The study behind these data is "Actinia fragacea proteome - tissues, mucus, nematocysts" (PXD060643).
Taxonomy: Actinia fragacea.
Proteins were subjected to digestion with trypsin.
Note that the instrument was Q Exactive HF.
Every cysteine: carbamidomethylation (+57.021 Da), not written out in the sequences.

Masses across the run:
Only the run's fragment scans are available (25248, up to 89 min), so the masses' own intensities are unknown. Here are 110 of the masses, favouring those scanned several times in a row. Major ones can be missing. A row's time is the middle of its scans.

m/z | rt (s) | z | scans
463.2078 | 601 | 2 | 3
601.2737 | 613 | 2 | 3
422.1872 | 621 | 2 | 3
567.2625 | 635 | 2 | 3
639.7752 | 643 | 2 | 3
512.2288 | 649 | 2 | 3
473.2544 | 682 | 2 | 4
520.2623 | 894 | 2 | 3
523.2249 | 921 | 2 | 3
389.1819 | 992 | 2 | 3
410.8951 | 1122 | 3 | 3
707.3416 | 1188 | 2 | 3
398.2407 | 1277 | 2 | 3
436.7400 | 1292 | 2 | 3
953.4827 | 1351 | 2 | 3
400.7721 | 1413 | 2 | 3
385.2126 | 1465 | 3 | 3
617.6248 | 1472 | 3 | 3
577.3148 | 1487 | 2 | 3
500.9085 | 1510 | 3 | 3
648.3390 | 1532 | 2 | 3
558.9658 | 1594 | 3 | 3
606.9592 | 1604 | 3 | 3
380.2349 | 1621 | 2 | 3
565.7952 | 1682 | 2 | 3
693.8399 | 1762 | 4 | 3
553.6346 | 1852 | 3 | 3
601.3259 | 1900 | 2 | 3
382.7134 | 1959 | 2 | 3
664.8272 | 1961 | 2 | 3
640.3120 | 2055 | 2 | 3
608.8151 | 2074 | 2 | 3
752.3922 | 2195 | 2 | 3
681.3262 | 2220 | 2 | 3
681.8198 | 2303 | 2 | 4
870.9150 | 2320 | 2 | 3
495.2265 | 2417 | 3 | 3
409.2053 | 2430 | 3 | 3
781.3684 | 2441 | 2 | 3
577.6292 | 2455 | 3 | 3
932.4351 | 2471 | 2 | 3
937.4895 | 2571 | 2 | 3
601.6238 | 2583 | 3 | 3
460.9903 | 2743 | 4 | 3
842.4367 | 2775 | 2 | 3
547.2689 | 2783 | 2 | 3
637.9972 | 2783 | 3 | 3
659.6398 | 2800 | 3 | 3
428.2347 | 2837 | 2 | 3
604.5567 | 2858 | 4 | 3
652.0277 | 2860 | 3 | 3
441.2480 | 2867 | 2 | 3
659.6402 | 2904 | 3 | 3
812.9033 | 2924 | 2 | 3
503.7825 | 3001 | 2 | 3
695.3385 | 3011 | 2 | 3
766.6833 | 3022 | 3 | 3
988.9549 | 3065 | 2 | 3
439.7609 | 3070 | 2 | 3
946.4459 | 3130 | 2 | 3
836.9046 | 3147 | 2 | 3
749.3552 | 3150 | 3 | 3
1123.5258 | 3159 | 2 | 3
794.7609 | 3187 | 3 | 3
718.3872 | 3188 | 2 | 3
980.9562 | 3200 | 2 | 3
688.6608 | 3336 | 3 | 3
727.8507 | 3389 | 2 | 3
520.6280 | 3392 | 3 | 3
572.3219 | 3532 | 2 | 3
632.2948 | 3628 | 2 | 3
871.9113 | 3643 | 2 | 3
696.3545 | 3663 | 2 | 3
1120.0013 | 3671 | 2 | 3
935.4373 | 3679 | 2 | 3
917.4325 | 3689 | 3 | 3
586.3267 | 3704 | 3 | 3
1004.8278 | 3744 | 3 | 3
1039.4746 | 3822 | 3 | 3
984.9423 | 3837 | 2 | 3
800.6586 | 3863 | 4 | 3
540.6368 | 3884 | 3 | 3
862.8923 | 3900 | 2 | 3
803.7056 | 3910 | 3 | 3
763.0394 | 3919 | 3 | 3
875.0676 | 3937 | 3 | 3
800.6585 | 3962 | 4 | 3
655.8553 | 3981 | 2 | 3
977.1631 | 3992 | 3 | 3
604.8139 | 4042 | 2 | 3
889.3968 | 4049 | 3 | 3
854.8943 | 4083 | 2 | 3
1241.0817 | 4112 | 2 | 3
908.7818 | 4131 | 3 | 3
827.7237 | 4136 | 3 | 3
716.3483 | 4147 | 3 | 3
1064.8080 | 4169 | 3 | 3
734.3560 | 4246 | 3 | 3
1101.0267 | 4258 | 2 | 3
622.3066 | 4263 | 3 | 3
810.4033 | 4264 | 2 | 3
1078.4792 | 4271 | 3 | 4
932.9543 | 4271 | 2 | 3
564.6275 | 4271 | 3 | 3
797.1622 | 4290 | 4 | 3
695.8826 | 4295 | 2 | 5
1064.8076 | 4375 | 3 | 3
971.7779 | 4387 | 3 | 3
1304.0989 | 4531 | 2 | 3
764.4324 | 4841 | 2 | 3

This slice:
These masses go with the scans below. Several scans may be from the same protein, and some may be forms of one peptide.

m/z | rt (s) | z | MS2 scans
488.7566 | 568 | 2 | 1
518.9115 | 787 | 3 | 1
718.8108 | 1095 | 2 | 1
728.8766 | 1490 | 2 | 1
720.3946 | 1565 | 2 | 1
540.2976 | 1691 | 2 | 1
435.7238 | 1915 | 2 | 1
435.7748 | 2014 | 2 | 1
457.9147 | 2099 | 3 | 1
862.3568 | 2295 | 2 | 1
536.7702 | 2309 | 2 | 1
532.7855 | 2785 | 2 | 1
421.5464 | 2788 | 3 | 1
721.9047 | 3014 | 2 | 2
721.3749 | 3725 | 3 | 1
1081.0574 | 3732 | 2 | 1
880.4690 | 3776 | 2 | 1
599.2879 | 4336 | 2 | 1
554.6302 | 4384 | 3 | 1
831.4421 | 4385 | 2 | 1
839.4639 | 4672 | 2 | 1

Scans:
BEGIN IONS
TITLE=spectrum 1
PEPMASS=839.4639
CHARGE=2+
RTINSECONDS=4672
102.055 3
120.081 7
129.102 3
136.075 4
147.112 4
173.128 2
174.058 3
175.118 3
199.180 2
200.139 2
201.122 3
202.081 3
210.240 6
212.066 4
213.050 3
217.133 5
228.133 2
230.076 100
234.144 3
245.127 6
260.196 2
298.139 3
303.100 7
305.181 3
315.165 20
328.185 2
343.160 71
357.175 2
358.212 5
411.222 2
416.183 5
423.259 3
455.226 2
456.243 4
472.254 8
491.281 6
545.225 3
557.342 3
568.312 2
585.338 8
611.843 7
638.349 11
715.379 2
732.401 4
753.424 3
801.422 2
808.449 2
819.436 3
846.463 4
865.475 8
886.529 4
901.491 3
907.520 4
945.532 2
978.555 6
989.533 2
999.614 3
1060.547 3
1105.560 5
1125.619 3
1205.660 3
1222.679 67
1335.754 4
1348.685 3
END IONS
Top candidate: DNIIPFLNIFSVASK
Match confidence: 99%
Next best: nothing close
Labelled peaks: {"230.076": "b2", "343.160": "b3", "1222.679": "y11", "315.165": "a3", "638.349": "y6", "472.254": "int(PFLN)", "585.338": "int(PFLNI)", "865.475": "y8", "120.081": "F immonium", "611.843": "y11^2", "491.281": "y5", "978.555": "y9", "245.127": "int(PF)", "217.133": "int(PF-CO)", "358.212": "int(IPF)", "147.112": "y1", "732.401": "int(PFLNIF)", "1335.754": "y12", "456.243": "b4", "212.066": "b2-H2O", "213.050": "b2-NH3", "234.144": "y2", "1125.619": "y10", "202.081": "a2", "305.181": "y3", "1205.660": "y11-NH3", "129.102": "y1-H2O", "228.133": "int(NI)", "200.139": "int(NI-CO)"}

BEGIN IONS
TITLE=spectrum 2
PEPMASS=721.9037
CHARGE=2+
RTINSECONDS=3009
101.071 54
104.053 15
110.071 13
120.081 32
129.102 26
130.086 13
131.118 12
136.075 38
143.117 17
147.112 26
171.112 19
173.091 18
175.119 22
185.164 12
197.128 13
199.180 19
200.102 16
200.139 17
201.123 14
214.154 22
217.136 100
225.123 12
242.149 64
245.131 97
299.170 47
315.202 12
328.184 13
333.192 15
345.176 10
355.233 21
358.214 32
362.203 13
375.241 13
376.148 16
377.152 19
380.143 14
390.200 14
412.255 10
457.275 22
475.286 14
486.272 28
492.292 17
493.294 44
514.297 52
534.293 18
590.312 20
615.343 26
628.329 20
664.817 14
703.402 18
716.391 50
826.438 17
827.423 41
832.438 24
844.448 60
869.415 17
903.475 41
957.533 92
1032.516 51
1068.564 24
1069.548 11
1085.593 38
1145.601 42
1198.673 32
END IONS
Top candidate: MLLQIQTTGPNVK
Match confidence: 99%
Next best: nothing close
Labelled peaks: {"217.136": "a2", "245.131": "b2", "957.533": "y9", "242.149": "int(LQ)", "844.448": "y8", "101.071": "Q immonium", "514.297": "y5", "716.391": "y7", "299.170": "y6-H2O^2", "827.423": "y8-NH3", "1085.593": "y10", "1198.673": "y11", "358.214": "b3", "486.272": "b4", "129.102": "y1-H2O", "615.343": "y6", "147.112": "y1", "1068.564": "y10-NH3", "457.275": "y4", "214.154": "int(LQ-CO)", "355.233": "int(LLQ)", "534.293": "y10-H2O^2", "826.438": "y8-H2O", "104.053": "M immonium", "130.086": "y1-NH3"}
Likely interfering peptide: VAQLEAEIDIQSK, 2+, precursor 722.39. Ions: b2 171.112, y3 362.203, b4 412.255, y4 475.286, y5 590.312, y7 832.438, y8 903.475, y9 1032.516, y10 1145.601

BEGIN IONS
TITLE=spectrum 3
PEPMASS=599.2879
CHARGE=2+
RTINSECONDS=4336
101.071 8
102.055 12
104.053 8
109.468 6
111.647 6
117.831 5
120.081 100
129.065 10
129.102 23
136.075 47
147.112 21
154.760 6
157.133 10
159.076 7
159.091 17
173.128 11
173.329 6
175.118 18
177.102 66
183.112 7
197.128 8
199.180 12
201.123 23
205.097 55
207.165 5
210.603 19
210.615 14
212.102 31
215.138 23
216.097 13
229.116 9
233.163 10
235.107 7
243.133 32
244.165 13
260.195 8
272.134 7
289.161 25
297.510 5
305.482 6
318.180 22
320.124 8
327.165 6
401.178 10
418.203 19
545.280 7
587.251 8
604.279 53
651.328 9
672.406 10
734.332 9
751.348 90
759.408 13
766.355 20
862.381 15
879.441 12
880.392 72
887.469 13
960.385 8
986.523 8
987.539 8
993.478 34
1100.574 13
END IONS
Top candidate: GFLEFWENR
Match confidence: 99%
Next best: nothing close
Labelled peaks: {"120.081": "F immonium", "751.348": "y5", "880.392": "y6", "177.102": "a2", "205.097": "b2", "604.279": "y4", "993.478": "y7", "243.133": "int(LE)", "289.161": "y2", "215.138": "int(LE-CO)", "318.180": "b3", "418.203": "y3", "175.118": "y1", "159.091": "W immonium", "862.381": "y6-H2O", "102.055": "E immonium", "401.178": "y3-NH3", "587.251": "y4-NH3", "272.134": "y2-NH3"}

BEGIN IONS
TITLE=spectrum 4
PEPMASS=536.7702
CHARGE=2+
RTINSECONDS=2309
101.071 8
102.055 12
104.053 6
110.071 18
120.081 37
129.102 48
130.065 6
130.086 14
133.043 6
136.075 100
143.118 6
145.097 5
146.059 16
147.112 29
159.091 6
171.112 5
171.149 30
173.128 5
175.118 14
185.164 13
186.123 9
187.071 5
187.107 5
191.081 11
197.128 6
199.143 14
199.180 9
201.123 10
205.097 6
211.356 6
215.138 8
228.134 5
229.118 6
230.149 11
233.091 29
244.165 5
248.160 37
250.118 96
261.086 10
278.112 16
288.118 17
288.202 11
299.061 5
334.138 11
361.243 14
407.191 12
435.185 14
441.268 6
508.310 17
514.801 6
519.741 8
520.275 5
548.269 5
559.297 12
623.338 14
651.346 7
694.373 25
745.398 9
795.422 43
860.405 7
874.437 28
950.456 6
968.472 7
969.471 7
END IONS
Top candidate: NYTADFITK
Match confidence: 99%
Next best: nothing close
Labelled peaks: {"136.075": "Y immonium", "250.118": "a2", "129.102": "y1-H2O", "795.422": "y7", "120.081": "F immonium", "248.160": "y2", "147.112": "y1", "694.373": "y6", "508.310": "y4", "288.118": "int(TAD)", "278.112": "b2", "130.086": "y1-NH3", "361.243": "y3", "435.185": "int(TADF)", "623.338": "y5", "334.138": "int(ADF)", "230.149": "y2-H2O", "261.086": "b2-NH3", "215.138": "int(IT)", "197.128": "int(IT-H2O)", "187.071": "int(AD)"}

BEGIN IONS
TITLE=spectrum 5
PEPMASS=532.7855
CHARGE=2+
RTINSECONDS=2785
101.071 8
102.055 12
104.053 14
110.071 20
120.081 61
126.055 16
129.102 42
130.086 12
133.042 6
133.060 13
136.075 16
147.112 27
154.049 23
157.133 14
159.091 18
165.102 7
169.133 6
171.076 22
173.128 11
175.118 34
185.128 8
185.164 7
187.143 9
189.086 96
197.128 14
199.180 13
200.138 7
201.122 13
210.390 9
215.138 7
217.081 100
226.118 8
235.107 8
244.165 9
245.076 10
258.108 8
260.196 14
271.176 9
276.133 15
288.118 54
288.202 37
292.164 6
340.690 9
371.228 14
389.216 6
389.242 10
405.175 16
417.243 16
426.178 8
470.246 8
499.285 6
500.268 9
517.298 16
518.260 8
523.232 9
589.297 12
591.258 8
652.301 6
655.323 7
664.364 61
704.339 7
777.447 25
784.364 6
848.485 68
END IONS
Top candidate: SEALFQELK
Match confidence: 99%
Next best: nothing close
Labelled peaks: {"217.081": "b2", "189.086": "a2", "848.485": "y7", "664.364": "y5", "120.081": "F immonium", "288.118": "b3", "129.102": "y1-H2O", "147.112": "y1", "777.447": "y6", "405.175": "int(FQE)", "517.298": "y4", "276.133": "int(FQ)", "260.196": "y2", "157.133": "int(AL-CO)", "371.228": "y3-H2O", "102.055": "E immonium", "130.086": "y1-NH3", "389.242": "y3", "500.268": "y4-NH3", "518.260": "int(LFQE)", "101.071": "Q immonium", "258.108": "int(QE)", "185.128": "int(AL)", "389.216": "int(LFQ)", "499.285": "y4-H2O"}

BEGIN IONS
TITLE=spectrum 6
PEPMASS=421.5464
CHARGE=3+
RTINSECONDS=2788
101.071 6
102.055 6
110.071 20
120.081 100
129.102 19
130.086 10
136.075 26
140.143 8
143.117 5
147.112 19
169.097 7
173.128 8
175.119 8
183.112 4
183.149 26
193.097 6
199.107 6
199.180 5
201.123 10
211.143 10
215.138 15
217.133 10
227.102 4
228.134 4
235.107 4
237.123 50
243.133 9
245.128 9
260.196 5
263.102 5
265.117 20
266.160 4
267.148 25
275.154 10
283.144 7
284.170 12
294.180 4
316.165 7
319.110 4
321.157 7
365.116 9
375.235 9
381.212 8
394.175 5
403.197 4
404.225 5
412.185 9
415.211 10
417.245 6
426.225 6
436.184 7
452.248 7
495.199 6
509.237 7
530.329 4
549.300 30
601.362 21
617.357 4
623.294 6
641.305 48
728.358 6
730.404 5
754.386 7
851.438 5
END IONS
Top candidate: TYFPLPEMHK
Match confidence: 99%
Next best: nothing close
Labelled peaks: {"120.081": "F immonium", "237.123": "a2", "641.305": "y5", "183.149": "int(PL-CO)", "136.075": "Y immonium", "265.117": "b2", "110.071": "H immonium", "129.102": "y1-H2O", "147.112": "y1", "284.170": "y2", "130.086": "y1-NH3", "415.211": "y3", "211.143": "int(PL)", "217.133": "int(FP-CO)", "412.185": "b3", "245.128": "int(FP)", "321.157": "y5^2", "509.237": "b4", "754.386": "y6", "102.055": "E immonium", "199.107": "int(PE-CO)", "495.199": "int(PEMH)", "426.225": "y7^2", "623.294": "y5-H2O", "851.438": "y7", "394.175": "b3-H2O", "266.160": "y2-H2O", "227.102": "int(PE)"}

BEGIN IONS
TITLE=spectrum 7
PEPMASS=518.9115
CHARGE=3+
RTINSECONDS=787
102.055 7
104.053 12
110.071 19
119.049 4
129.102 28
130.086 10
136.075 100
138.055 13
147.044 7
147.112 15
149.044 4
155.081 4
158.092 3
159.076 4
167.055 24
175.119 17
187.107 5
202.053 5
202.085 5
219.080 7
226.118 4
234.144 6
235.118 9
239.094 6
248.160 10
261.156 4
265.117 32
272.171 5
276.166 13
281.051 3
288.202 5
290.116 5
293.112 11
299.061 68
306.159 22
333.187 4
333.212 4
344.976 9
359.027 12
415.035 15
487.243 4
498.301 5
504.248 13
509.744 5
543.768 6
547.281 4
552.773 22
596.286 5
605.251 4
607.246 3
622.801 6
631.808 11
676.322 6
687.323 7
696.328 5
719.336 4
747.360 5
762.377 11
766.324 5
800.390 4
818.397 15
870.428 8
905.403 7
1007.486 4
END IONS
Top candidate: YEASPHEQDLHTK
Match confidence: 99%
Next best: nothing close
Labelled peaks: {"136.075": "Y immonium", "265.117": "a2", "129.102": "y1-H2O", "552.773": "y9^2", "110.071": "H immonium", "147.112": "y1", "504.248": "y8^2", "293.112": "b2", "631.808": "y11^2", "248.160": "y2", "130.086": "y1-NH3", "235.118": "int(PH)", "870.428": "y7", "102.055": "E immonium", "687.323": "y12-H2O^2", "622.801": "y11-H2O^2", "543.768": "y9-H2O^2", "696.328": "y12^2", "498.301": "y4", "596.286": "y10^2", "1007.486": "y8", "159.076": "int(AS)", "607.246": "int(PHEQD)"}

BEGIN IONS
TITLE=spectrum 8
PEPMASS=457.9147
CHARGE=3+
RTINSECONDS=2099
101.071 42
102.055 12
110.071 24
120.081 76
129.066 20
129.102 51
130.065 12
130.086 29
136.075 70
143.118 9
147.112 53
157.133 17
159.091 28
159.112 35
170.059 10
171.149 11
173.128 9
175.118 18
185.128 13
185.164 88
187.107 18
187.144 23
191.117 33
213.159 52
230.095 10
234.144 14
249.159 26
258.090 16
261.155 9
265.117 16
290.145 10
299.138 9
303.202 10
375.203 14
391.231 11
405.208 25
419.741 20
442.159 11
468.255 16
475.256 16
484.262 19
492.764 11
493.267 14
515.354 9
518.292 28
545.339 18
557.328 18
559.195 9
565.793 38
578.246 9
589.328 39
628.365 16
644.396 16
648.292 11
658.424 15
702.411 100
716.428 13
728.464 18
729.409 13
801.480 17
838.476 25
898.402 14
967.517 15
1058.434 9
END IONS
Top candidate: GALYEGHEVLGVK
Match confidence: 99%
Next best: nothing close
Labelled peaks: {"136.075": "Y immonium", "147.112": "y1", "129.102": "y1-H2O", "101.071": "a2", "565.793": "y10^2", "130.086": "y1-NH3", "838.476": "y8", "405.208": "b4", "110.071": "H immonium", "129.066": "b2", "419.741": "y8^2", "484.262": "y9^2", "475.256": "y9-H2O^2", "644.396": "y6", "967.517": "y9", "102.055": "E immonium", "391.231": "y7^2", "303.202": "y3", "515.354": "y5"}

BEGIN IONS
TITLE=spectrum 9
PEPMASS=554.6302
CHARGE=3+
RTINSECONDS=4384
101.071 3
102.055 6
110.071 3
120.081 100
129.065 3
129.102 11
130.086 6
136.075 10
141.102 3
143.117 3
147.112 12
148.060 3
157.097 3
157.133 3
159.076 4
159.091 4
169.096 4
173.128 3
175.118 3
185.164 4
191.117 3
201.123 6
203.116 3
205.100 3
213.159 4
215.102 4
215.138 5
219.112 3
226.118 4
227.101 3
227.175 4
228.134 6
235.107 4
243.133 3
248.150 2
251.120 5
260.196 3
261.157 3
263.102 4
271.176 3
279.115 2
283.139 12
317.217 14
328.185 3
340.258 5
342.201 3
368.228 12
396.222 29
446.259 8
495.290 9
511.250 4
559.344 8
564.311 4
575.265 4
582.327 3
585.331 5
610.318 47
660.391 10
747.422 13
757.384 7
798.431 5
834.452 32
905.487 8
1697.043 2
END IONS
Top candidate: PAGGIVDFASSTLEGIK
Match confidence: 99%
Next best: nothing close
Labelled peaks: {"120.081": "F immonium", "610.318": "b7", "834.452": "y8", "396.222": "b5", "317.217": "y3", "747.422": "y7", "283.139": "b4", "368.228": "a5", "147.112": "y1", "129.102": "y1-H2O", "660.391": "y6", "495.290": "b6", "446.259": "y4", "559.344": "y5", "905.487": "y9", "757.384": "b8", "130.086": "y1-NH3", "228.134": "int(GGI)", "102.055": "E immonium", "215.138": "int(TL)", "185.164": "int(IV-CO)", "213.159": "int(IV)", "169.096": "b2", "235.107": "int(DF-CO)", "226.118": "b3", "263.102": "int(DF)", "159.076": "int(AS)", "215.102": "int(VD)", "101.071": "int(AG-CO)", "191.117": "int(FA-CO)", "328.185": "int(IVD)", "129.065": "int(AG)", "219.112": "int(FA)", "260.196": "y2", "243.133": "int(LE)", "141.102": "a2"}

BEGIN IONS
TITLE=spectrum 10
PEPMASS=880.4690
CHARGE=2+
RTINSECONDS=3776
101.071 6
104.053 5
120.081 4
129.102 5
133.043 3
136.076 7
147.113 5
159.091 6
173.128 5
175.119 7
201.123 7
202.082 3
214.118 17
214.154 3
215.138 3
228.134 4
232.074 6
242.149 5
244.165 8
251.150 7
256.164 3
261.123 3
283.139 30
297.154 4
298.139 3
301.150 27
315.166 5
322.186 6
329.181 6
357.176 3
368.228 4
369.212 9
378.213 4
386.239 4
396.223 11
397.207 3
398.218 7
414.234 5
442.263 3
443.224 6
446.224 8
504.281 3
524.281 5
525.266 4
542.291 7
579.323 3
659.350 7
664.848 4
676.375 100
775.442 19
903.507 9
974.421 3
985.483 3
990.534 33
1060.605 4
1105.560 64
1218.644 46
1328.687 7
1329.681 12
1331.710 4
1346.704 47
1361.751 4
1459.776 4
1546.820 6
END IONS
Top candidate: VNSIQIDSQVPGSIFR
Match confidence: 99%
Next best: nothing close
Labelled peaks: {"676.375": "y6", "1105.560": "y10", "1346.704": "y12", "1218.644": "y11", "990.534": "y9", "283.139": "b3-H2O", "301.150": "b3", "775.442": "y7", "214.118": "b2", "1329.681": "y12-NH3", "396.223": "b4-H2O", "903.507": "y8", "175.119": "y1", "1328.687": "y12-H2O", "201.123": "int(SI)", "659.350": "y6-NH3", "542.291": "b5", "322.186": "y2", "443.224": "int(NSIQ)", "329.181": "int(SIQ)", "101.071": "Q immonium", "1546.820": "y14", "173.128": "int(SI-CO)", "524.281": "b5-H2O", "242.149": "int(IQ)", "315.166": "int(NSI)", "414.234": "b4", "664.848": "y12-H2O^2", "228.134": "int(QV)", "386.239": "a4", "1459.776": "y13", "120.081": "F immonium", "525.266": "b5-NH3", "297.154": "int(NSI-H2O)", "579.323": "y5", "357.176": "int(QID)", "985.483": "b9", "442.263": "int(SIQI)", "202.082": "int(NS)", "397.207": "b4-NH3", "214.154": "int(IQ-CO)"}

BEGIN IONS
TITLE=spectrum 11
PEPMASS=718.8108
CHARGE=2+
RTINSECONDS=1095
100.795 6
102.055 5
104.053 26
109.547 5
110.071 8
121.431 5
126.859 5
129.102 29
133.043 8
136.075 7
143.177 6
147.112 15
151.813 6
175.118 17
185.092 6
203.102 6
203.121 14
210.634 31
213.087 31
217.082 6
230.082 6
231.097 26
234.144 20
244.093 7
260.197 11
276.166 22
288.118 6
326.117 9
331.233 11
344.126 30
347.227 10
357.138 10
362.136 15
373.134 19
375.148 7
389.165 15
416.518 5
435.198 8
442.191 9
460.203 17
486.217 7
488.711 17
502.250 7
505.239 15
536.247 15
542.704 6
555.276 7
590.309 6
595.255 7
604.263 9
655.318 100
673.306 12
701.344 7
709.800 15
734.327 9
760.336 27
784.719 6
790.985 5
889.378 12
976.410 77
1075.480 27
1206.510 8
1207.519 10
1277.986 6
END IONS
Top candidate: ETMVSESHMETR
Match confidence: 99%
Next best: nothing close
Labelled peaks: {"976.410": "y8", "213.087": "b2-H2O", "344.126": "b3-H2O", "760.336": "y6", "1075.480": "y9", "231.097": "b2", "104.053": "M immonium", "276.166": "y2", "175.118": "y1", "488.711": "y8^2", "709.800": "precursor-H2O^2", "536.247": "y4", "362.136": "b3", "673.306": "y5", "889.378": "y7", "1207.519": "y10 M+1", "110.071": "H immonium", "1206.510": "y10", "595.255": "y10-NH3^2", "217.082": "int(SE)", "203.102": "a2", "102.055": "a1"}

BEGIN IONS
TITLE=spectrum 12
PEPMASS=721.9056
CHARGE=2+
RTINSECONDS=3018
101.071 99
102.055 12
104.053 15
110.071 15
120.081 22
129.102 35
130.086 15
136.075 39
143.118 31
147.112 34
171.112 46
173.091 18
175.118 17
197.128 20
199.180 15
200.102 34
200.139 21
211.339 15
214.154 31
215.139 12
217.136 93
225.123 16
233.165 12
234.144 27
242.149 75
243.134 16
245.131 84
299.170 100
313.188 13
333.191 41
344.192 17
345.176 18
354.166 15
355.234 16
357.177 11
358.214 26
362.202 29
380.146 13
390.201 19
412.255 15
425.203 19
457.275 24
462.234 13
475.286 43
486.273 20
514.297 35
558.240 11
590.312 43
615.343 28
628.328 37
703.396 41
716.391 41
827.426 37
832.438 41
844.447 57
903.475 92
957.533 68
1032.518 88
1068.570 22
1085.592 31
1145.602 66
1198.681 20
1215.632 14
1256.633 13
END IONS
The same precursor as scan 2 and at about the same time. Recurring here: scan 2's y4, y5, y6, y7, y8, y9, y10 and y11.
Top candidate: MLLQIQTTGPNVK
Match confidence: 99%
Next best: nothing close
Labelled peaks: {"299.170": "y6-H2O^2", "101.071": "Q immonium", "217.136": "a2", "245.131": "b2", "957.533": "y9", "844.447": "y8", "716.391": "y7", "827.426": "y8-NH3", "129.102": "y1-H2O", "514.297": "y5", "147.112": "y1", "1085.592": "y10", "615.343": "y6", "358.214": "b3", "457.275": "y4", "1068.570": "y10-NH3", "1198.681": "y11", "486.273": "b4", "355.234": "int(LLQ)", "104.053": "M immonium", "130.086": "y1-NH3", "357.177": "int(TTGP)"}
Likely interfering peptide: VAQLEAEIDIQSK, 2+, precursor 722.39. Ions: b2 171.112, y2 234.144, y3 362.202, b4 412.255, y4 475.286, y5 590.312, y6 703.396, y7 832.438, y8 903.475, y9 1032.518, y10 1145.602

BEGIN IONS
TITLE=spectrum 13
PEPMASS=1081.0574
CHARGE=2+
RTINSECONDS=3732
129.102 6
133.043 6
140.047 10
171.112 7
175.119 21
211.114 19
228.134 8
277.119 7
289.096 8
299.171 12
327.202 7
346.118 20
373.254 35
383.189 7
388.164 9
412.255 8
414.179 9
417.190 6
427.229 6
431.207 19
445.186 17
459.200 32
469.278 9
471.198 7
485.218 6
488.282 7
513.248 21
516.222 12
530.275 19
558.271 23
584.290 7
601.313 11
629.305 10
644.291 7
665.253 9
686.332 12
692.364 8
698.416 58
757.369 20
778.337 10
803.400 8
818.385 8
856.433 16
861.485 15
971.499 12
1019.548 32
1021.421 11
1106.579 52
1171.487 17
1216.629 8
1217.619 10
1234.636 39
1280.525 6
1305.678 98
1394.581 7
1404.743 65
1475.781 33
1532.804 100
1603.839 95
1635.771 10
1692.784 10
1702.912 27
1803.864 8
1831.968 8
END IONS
Top candidate: LGCGAVAGAVAQSGTYPLDVVR
Match confidence: 99%
Next best: nothing close
Labelled peaks: {"1532.804": "y15", "1305.678": "y12", "1603.839": "y16", "1404.743": "y13", "698.416": "y6", "1106.579": "y10", "1234.636": "y11", "373.254": "y3", "1475.781": "y14", "1019.548": "y9", "459.200": "b5", "1702.912": "y17", "558.271": "b6", "175.119": "y1", "346.118": "int(GCGA)", "757.369": "b9", "431.207": "a5", "530.275": "a6", "856.433": "b10", "861.485": "y7", "299.171": "int(VAQ)", "686.332": "b8", "601.313": "a7", "629.305": "b7", "1217.619": "y11-NH3", "388.164": "b4", "1216.629": "y11-H2O", "289.096": "int(CGA)", "228.134": "int(GAV)", "488.282": "y4", "171.112": "b2", "133.043": "C(cam) immonium"}

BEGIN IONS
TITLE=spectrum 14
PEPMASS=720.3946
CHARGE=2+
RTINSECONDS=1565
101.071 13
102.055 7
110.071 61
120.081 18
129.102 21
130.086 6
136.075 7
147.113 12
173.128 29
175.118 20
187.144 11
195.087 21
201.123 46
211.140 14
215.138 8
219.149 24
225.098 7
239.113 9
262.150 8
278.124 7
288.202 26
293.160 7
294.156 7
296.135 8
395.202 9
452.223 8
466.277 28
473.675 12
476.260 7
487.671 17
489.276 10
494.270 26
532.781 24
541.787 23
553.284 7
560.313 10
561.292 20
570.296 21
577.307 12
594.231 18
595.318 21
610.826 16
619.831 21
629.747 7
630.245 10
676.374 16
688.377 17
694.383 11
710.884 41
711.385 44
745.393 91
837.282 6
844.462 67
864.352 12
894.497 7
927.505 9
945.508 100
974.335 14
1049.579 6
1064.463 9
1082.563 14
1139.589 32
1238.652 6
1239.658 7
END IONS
Top candidate: SLVGHTVGGAAGAVSR isolated at M+1
Match confidence: 99%
Next best: nothing close
Labelled peaks: {"945.508": "y11", "745.393": "y9", "844.462": "y10", "110.071": "H immonium", "201.123": "b2", "711.385": "precursor-H2O^2 M+1", "710.884": "precursor-H2O^2", "1139.589": "y13", "173.128": "a2", "466.277": "a5", "494.270": "b5", "532.781": "y12-H2O^2", "541.787": "y12^2", "570.296": "y13^2", "619.831": "y14^2", "195.087": "int(GH)", "595.318": "b6", "175.118": "y1", "561.292": "y13-H2O^2", "688.377": "y8", "610.826": "y14-H2O^2", "676.374": "y15^2", "1082.563": "y12", "577.307": "b6-H2O", "694.383": "b7", "489.276": "y5", "560.313": "y6", "927.505": "y11-H2O", "239.113": "int(HT)", "395.202": "int(VGHT)", "262.150": "y2", "296.135": "int(GHT)", "1239.658": "y14 M+1", "294.156": "int(VGH)", "476.260": "b5-H2O", "278.124": "int(GHT-H2O)", "1238.652": "y14"}

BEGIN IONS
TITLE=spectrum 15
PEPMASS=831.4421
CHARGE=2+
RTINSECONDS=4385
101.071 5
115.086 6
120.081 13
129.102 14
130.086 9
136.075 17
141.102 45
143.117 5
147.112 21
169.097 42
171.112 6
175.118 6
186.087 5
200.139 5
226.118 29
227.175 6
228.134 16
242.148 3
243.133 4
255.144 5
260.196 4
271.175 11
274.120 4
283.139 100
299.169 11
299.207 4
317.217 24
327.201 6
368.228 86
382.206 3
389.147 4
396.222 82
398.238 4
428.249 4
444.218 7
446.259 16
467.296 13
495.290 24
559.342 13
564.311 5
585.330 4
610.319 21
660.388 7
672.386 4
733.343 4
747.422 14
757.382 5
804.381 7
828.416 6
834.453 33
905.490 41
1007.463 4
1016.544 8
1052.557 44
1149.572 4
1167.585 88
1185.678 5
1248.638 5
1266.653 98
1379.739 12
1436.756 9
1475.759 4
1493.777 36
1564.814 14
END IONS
Same neutral mass as scan 9, at another charge and at about the same time. Shared peaks include that scan's y2, y3, y4, y5, y6, y7, y8 and y9.
Top candidate: PAGGIVDFASSTLEGIK
Match confidence: 99%
Next best: nothing close
Labelled peaks: {"283.139": "b4", "1266.653": "y12", "1167.585": "y11", "368.228": "a5", "396.222": "b5", "141.102": "a2", "1052.557": "y10", "169.097": "b2", "905.490": "y9", "1493.777": "y15", "834.453": "y8", "226.118": "b3", "495.290": "b6", "317.217": "y3", "147.112": "y1", "610.319": "b7", "228.134": "int(GGI)", "446.259": "y4", "129.102": "y1-H2O", "1564.814": "y16", "747.422": "y7", "467.296": "a6", "559.342": "y5", "120.081": "F immonium", "1379.739": "y13", "299.169": "int(AGGI)", "1436.756": "y14", "130.086": "y1-NH3", "660.388": "y6", "171.112": "int(GI)", "828.416": "b9", "327.201": "int(GGIV)", "143.117": "int(GI-CO)", "757.382": "b8", "255.144": "a4", "1248.638": "y12-H2O", "186.087": "int(AGG)", "428.249": "y4-H2O", "299.207": "y3-H2O", "260.196": "y2", "1475.759": "y15-H2O", "1149.572": "y11-H2O", "243.133": "int(LE)"}

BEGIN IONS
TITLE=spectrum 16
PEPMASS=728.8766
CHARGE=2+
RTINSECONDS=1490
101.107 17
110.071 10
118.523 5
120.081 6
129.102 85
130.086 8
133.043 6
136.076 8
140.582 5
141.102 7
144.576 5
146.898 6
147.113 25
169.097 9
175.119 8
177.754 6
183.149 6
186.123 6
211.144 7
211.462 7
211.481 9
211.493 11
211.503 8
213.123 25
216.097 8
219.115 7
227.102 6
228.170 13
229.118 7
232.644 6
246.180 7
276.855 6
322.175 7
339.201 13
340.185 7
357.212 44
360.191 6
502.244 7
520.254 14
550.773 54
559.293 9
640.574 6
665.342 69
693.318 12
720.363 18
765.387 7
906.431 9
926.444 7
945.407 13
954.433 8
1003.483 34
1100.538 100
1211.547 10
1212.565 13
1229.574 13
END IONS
Top candidate: KVEPPADSLCNVK
Match confidence: 99%
Next best: nothing close
Labelled peaks: {"1100.538": "y10", "129.102": "y1-H2O", "550.773": "y10^2", "357.212": "b3", "1003.483": "y9", "147.113": "y1", "720.363": "y6", "101.107": "a1", "520.254": "y4", "228.170": "b2", "339.201": "b3-H2O", "1229.574": "y11", "1212.565": "y11-NH3", "906.431": "y8", "169.097": "int(PA)", "130.086": "y1-NH3", "340.185": "b3-NH3", "502.244": "y9^2", "211.144": "b2-NH3", "246.180": "y2", "141.102": "int(PA-CO)", "229.118": "int(VE)", "227.102": "int(EP)", "360.191": "b7-H2O^2", "133.043": "C(cam) immonium"}

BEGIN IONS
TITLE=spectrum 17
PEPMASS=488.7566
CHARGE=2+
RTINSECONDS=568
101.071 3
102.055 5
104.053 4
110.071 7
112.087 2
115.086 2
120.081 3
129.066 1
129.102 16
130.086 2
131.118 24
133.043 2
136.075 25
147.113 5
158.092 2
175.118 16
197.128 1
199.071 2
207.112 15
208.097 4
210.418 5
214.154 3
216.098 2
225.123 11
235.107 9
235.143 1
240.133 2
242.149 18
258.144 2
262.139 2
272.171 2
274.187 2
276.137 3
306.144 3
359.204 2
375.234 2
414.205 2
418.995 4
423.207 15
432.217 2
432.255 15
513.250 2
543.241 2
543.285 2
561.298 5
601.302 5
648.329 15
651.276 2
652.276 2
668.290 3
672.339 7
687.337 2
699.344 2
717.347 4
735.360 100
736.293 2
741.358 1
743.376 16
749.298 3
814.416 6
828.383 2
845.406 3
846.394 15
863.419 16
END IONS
Top candidate: IQSSEGTVR
Match confidence: 99%
Next best: nothing close
Labelled peaks: {"735.360": "y7", "242.149": "b2", "863.419": "y8", "175.118": "y1", "432.255": "y4", "648.329": "y6", "846.394": "y8-NH3", "423.207": "y8-H2O^2", "225.123": "b2-NH3", "561.298": "y5", "102.055": "E immonium", "717.347": "y7-H2O", "845.406": "y8-H2O", "214.154": "a2", "101.071": "Q immonium", "158.092": "y1-NH3", "240.133": "int(GTV-H2O)", "274.187": "y2", "216.098": "int(QS)", "258.144": "int(GTV)", "375.234": "y3", "543.285": "y5-H2O", "432.217": "y8^2", "112.087": "R-NH3 immonium"}

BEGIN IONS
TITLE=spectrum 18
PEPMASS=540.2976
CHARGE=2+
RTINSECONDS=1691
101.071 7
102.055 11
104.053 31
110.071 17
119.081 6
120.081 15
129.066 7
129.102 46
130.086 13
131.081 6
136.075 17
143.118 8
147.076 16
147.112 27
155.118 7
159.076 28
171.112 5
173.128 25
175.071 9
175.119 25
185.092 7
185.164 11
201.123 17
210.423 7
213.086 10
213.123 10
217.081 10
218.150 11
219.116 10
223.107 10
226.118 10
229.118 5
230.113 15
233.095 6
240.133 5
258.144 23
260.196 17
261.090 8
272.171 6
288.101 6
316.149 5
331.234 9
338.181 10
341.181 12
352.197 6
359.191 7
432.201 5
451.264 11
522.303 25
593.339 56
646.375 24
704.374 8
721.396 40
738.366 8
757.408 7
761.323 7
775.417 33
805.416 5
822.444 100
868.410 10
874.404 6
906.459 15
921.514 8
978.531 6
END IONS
Top candidate: TGVTQAALYR
Match confidence: 99%
Next best: nothing close
Labelled peaks: {"822.444": "y7", "593.339": "y5", "721.396": "y6", "159.076": "b2", "173.128": "int(VT-CO)", "175.119": "y1", "522.303": "y4", "258.144": "b3", "201.123": "int(VT)", "136.075": "Y immonium", "230.113": "int(TQ)", "341.181": "b4-H2O", "451.264": "y3", "338.181": "y2", "704.374": "y6-NH3", "921.514": "y8", "359.191": "b4", "101.071": "Q immonium", "978.531": "y9", "131.081": "a2", "805.416": "y7-NH3", "240.133": "b3-H2O"}

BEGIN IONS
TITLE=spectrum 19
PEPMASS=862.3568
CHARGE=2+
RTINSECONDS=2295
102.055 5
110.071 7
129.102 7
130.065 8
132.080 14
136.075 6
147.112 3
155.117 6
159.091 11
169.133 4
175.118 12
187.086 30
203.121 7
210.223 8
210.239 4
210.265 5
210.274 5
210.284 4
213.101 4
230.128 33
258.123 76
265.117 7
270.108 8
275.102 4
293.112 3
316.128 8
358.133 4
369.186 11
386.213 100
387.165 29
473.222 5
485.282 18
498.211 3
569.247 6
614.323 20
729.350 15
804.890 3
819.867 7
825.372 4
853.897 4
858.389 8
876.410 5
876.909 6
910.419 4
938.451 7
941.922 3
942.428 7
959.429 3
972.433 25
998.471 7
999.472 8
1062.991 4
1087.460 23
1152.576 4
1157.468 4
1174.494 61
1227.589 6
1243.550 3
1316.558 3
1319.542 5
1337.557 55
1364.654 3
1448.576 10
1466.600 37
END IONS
Top candidate: AWEYSDNEDEVPNR
Match confidence: 90%
Next best: nothing close
Labelled peaks: {"386.213": "y3", "258.123": "b2", "1174.494": "y10", "1337.557": "y11", "1466.600": "y12", "230.128": "a2", "387.165": "b3", "972.433": "y8", "1087.460": "y9", "614.323": "y5", "485.282": "y4", "729.350": "y6", "175.118": "y1", "369.186": "y3-NH3", "159.091": "W immonium", "1448.576": "y12-H2O", "316.128": "int(WE)", "858.389": "y7", "265.117": "int(EY-CO)", "136.075": "Y immonium", "102.055": "E immonium", "1319.542": "y11-H2O", "275.102": "int(EY-H2O)", "1157.468": "y10-NH3", "293.112": "int(EY)"}

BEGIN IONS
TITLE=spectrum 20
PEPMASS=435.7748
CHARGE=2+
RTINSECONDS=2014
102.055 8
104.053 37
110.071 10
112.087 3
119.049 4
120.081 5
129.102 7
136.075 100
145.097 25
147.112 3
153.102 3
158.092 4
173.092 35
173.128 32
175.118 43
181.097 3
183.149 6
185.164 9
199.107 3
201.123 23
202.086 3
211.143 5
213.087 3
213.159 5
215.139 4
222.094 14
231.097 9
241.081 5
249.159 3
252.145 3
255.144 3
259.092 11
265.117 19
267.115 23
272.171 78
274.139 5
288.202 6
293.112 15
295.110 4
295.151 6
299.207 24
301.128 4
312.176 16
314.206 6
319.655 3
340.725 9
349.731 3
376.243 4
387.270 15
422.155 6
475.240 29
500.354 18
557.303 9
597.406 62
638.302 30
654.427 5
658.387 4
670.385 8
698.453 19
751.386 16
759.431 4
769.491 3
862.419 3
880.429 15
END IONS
Top candidate: TATPLVLR
Match confidence: 99%
Next best: nothing close
Labelled peaks: {"597.406": "y5", "175.118": "y1", "173.092": "b2", "145.097": "a2", "299.207": "y5^2", "698.453": "y6", "500.354": "y4", "387.270": "y3", "340.725": "y6-H2O^2", "288.202": "y2", "274.139": "b3", "376.243": "y7-H2O^2", "158.092": "y1-NH3", "349.731": "y6^2", "769.491": "y7", "112.087": "R-NH3 immonium"}
Likely interfering peptide: MYEELYYHR, 3+, precursor 435.20. Ions: b2 295.110, y2 312.176, y3 475.240, y4 638.302, y5 751.386, y6 880.429

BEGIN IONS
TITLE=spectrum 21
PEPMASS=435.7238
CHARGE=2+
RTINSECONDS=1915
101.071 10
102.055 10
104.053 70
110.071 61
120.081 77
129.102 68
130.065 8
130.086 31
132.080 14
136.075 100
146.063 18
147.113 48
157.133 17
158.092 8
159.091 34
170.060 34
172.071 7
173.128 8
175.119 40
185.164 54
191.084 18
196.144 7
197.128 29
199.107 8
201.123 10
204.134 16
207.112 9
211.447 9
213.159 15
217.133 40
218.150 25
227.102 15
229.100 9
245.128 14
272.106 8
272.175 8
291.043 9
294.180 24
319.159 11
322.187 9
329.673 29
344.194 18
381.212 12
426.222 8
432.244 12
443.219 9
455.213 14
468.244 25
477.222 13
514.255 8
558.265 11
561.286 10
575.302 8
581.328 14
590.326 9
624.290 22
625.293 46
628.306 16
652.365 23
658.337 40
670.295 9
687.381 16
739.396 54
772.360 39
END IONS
Top candidate: MSALSSFK
Match confidence: 99%
Next best: nothing close
Labelled peaks: {"120.081": "F immonium", "104.053": "M immonium", "129.102": "y1-H2O", "739.396": "y7", "147.113": "y1", "130.086": "y1-NH3", "468.244": "y4", "294.180": "y2", "652.365": "y6", "191.084": "a2", "581.328": "y5", "381.212": "y3", "272.106": "b3-H2O"}

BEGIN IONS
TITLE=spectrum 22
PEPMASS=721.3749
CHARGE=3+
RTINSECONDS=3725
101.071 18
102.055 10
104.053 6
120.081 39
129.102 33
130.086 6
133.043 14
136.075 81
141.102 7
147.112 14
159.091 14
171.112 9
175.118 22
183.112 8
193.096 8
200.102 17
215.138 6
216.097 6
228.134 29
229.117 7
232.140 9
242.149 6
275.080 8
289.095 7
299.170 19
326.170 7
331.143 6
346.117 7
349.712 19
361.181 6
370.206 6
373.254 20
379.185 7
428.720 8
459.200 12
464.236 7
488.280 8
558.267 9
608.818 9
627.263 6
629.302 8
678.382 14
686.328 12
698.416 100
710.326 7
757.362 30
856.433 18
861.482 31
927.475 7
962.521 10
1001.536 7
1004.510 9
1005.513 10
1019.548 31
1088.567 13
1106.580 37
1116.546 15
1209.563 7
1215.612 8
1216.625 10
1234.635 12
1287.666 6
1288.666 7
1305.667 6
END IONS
Top candidate: LGCGAVAGAVAQSGTYPLDVVR isolated at M+1
Match confidence: 99%
Next best: nothing close
Labelled peaks: {"698.416": "y6", "136.075": "Y immonium", "1106.580": "y10", "861.482": "y7", "1019.548": "y9", "757.362": "b9", "228.134": "int(GAV)", "175.118": "y1", "373.254": "y3", "299.170": "int(VAQ)", "349.712": "y6^2", "856.433": "b10", "101.071": "Q immonium", "200.102": "int(AQ)", "133.043": "C(cam) immonium", "1088.567": "y10-H2O", "686.328": "b8", "1234.635": "y11", "459.200": "b5", "1216.625": "y11-H2O", "962.521": "y8", "558.267": "b6", "171.112": "b2", "608.818": "y11-H2O^2", "488.280": "y4", "629.302": "b7", "275.080": "int(GCG)", "1001.536": "y9-H2O", "289.095": "int(CGA)", "326.170": "int(PLD)", "1288.666": "y12-H2O M+1", "346.117": "int(GCGA)", "229.117": "int(LD)", "927.475": "b11", "242.149": "int(AVA)", "331.143": "b3", "216.097": "int(QS)", "1287.666": "y12-H2O", "1305.667": "y12", "370.206": "int(AVAQ)"}

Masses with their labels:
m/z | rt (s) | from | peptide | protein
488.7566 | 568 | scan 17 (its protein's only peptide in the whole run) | IQSSEGTVR | Nuclear protein localization protein 4 homolog (A0A6P8JG78) (rests on one peptide)
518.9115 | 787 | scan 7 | YEASPHEQDLHTK | Vacuolar protein sorting-associated protein 13A-like (A0A6P8HSY8)
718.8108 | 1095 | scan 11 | ETMVSESHMETR | Lamina-associated polypeptide 2-like isoform X1 (A0A6P8IGT1)
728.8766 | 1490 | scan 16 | KVEPPADSLCNVK | ATP-dependent 6-phosphofructokinase (A0A6P8ITH9)
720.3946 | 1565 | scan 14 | SLVGHTVGGAAGAVSR isolated at M+1 | Vacuolar protein sorting-associated protein 13A-like (A0A6P8HSY8)
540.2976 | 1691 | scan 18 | TGVTQAALYR | Peroxisomal multifunctional enzyme type 2 (A0A6P8HYD9)
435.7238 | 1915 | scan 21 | MSALSSFK | ATP-dependent 6-phosphofructokinase (A0A6P8ITH9)
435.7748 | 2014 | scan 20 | TATPLVLR | Probable S-adenosylmethionine-dependent methyltransferase At5g37990 (A0A6P8JE39)
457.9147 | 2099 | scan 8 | GALYEGHEVLGVK | ATP-dependent 6-phosphofructokinase (A0A6P8ITH9)
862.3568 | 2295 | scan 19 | AWEYSDNEDEVPNR | Lamina-associated polypeptide 2-like isoform X1 (A0A6P8IGT1)
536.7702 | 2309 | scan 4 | NYTADFITK | ATP-dependent 6-phosphofructokinase (A0A6P8ITH9)
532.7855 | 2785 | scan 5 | SEALFQELK | Peroxisomal multifunctional enzyme type 2 (A0A6P8HYD9)
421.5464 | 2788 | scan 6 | TYFPLPEMHK | Uncharacterized protein LOC116304715 (A0A6P8IW75)
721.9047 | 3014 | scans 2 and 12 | MLLQIQTTGPNVK | Mitochondrial substrate carrier family protein V-like (A0A6P8IFM6)
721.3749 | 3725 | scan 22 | LGCGAVAGAVAQSGTYPLDVVR isolated at M+1 | Mitochondrial substrate carrier family protein V-like (A0A6P8IFM6)
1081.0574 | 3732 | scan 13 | LGCGAVAGAVAQSGTYPLDVVR | Mitochondrial substrate carrier family protein V-like (A0A6P8IFM6)
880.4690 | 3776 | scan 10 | VNSIQIDSQVPGSIFR | Vacuolar protein sorting-associated protein 13A-like (A0A6P8HSY8)
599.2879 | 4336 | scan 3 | GFLEFWENR | Uncharacterized protein LOC116304715 (A0A6P8IW75)
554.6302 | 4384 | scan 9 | PAGGIVDFASSTLEGIK | Vacuolar protein sorting-associated protein 13A-like (A0A6P8HSY8)
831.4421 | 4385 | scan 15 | PAGGIVDFASSTLEGIK | Vacuolar protein sorting-associated protein 13A-like (A0A6P8HSY8)
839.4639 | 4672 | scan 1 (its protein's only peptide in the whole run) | DNIIPFLNIFSVASK | Solute carrier family 12 member 6-like (A0A6P8I0B0) (rests on one peptide)

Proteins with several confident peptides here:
- Scans 2, 12, 13 and 22: 2 peptides of Mitochondrial substrate carrier family protein V-like (LOC116300715, A0A6P8IFM6, Actinia tenebrosa). These scans cover residues 407-419 and 597-618 of its 689 residues.
- Scans 3 and 6: 2 peptides of Uncharacterized protein LOC116304715 (LOC116304715, A0A6P8IW75, Actinia tenebrosa). These scans cover residues 128-137 and 534-542 of its 576 residues.
- Scans 4, 8, 16 and 21: 4 peptides of ATP-dependent 6-phosphofructokinase (LOC116304680, A0A6P8ITH9, Actinia tenebrosa). These scans cover residues 448-460, 492-504, 625-632 and 701-709 of its 833 residues.
- Scans 5 and 18: 2 peptides of Peroxisomal multifunctional enzyme type 2 (LOC116294223, A0A6P8HYD9, Actinia tenebrosa). These scans cover residues 480-489 and 612-620 of its 724 residues.
- Scans 7, 9, 10, 14 and 15: 4 peptides of Vacuolar protein sorting-associated protein 13A-like (LOC116294988, A0A6P8HSY8, Actinia tenebrosa). These scans cover residues 3080-3108, 3356-3371 and 3457-3473 of its 3641 residues.
- Scans 11 and 19: 2 peptides of Lamina-associated polypeptide 2-like isoform X1 (LOC116301086, A0A6P8IGT1, Actinia tenebrosa). These scans cover residues 151-164 and 220-231 of its 306 residues.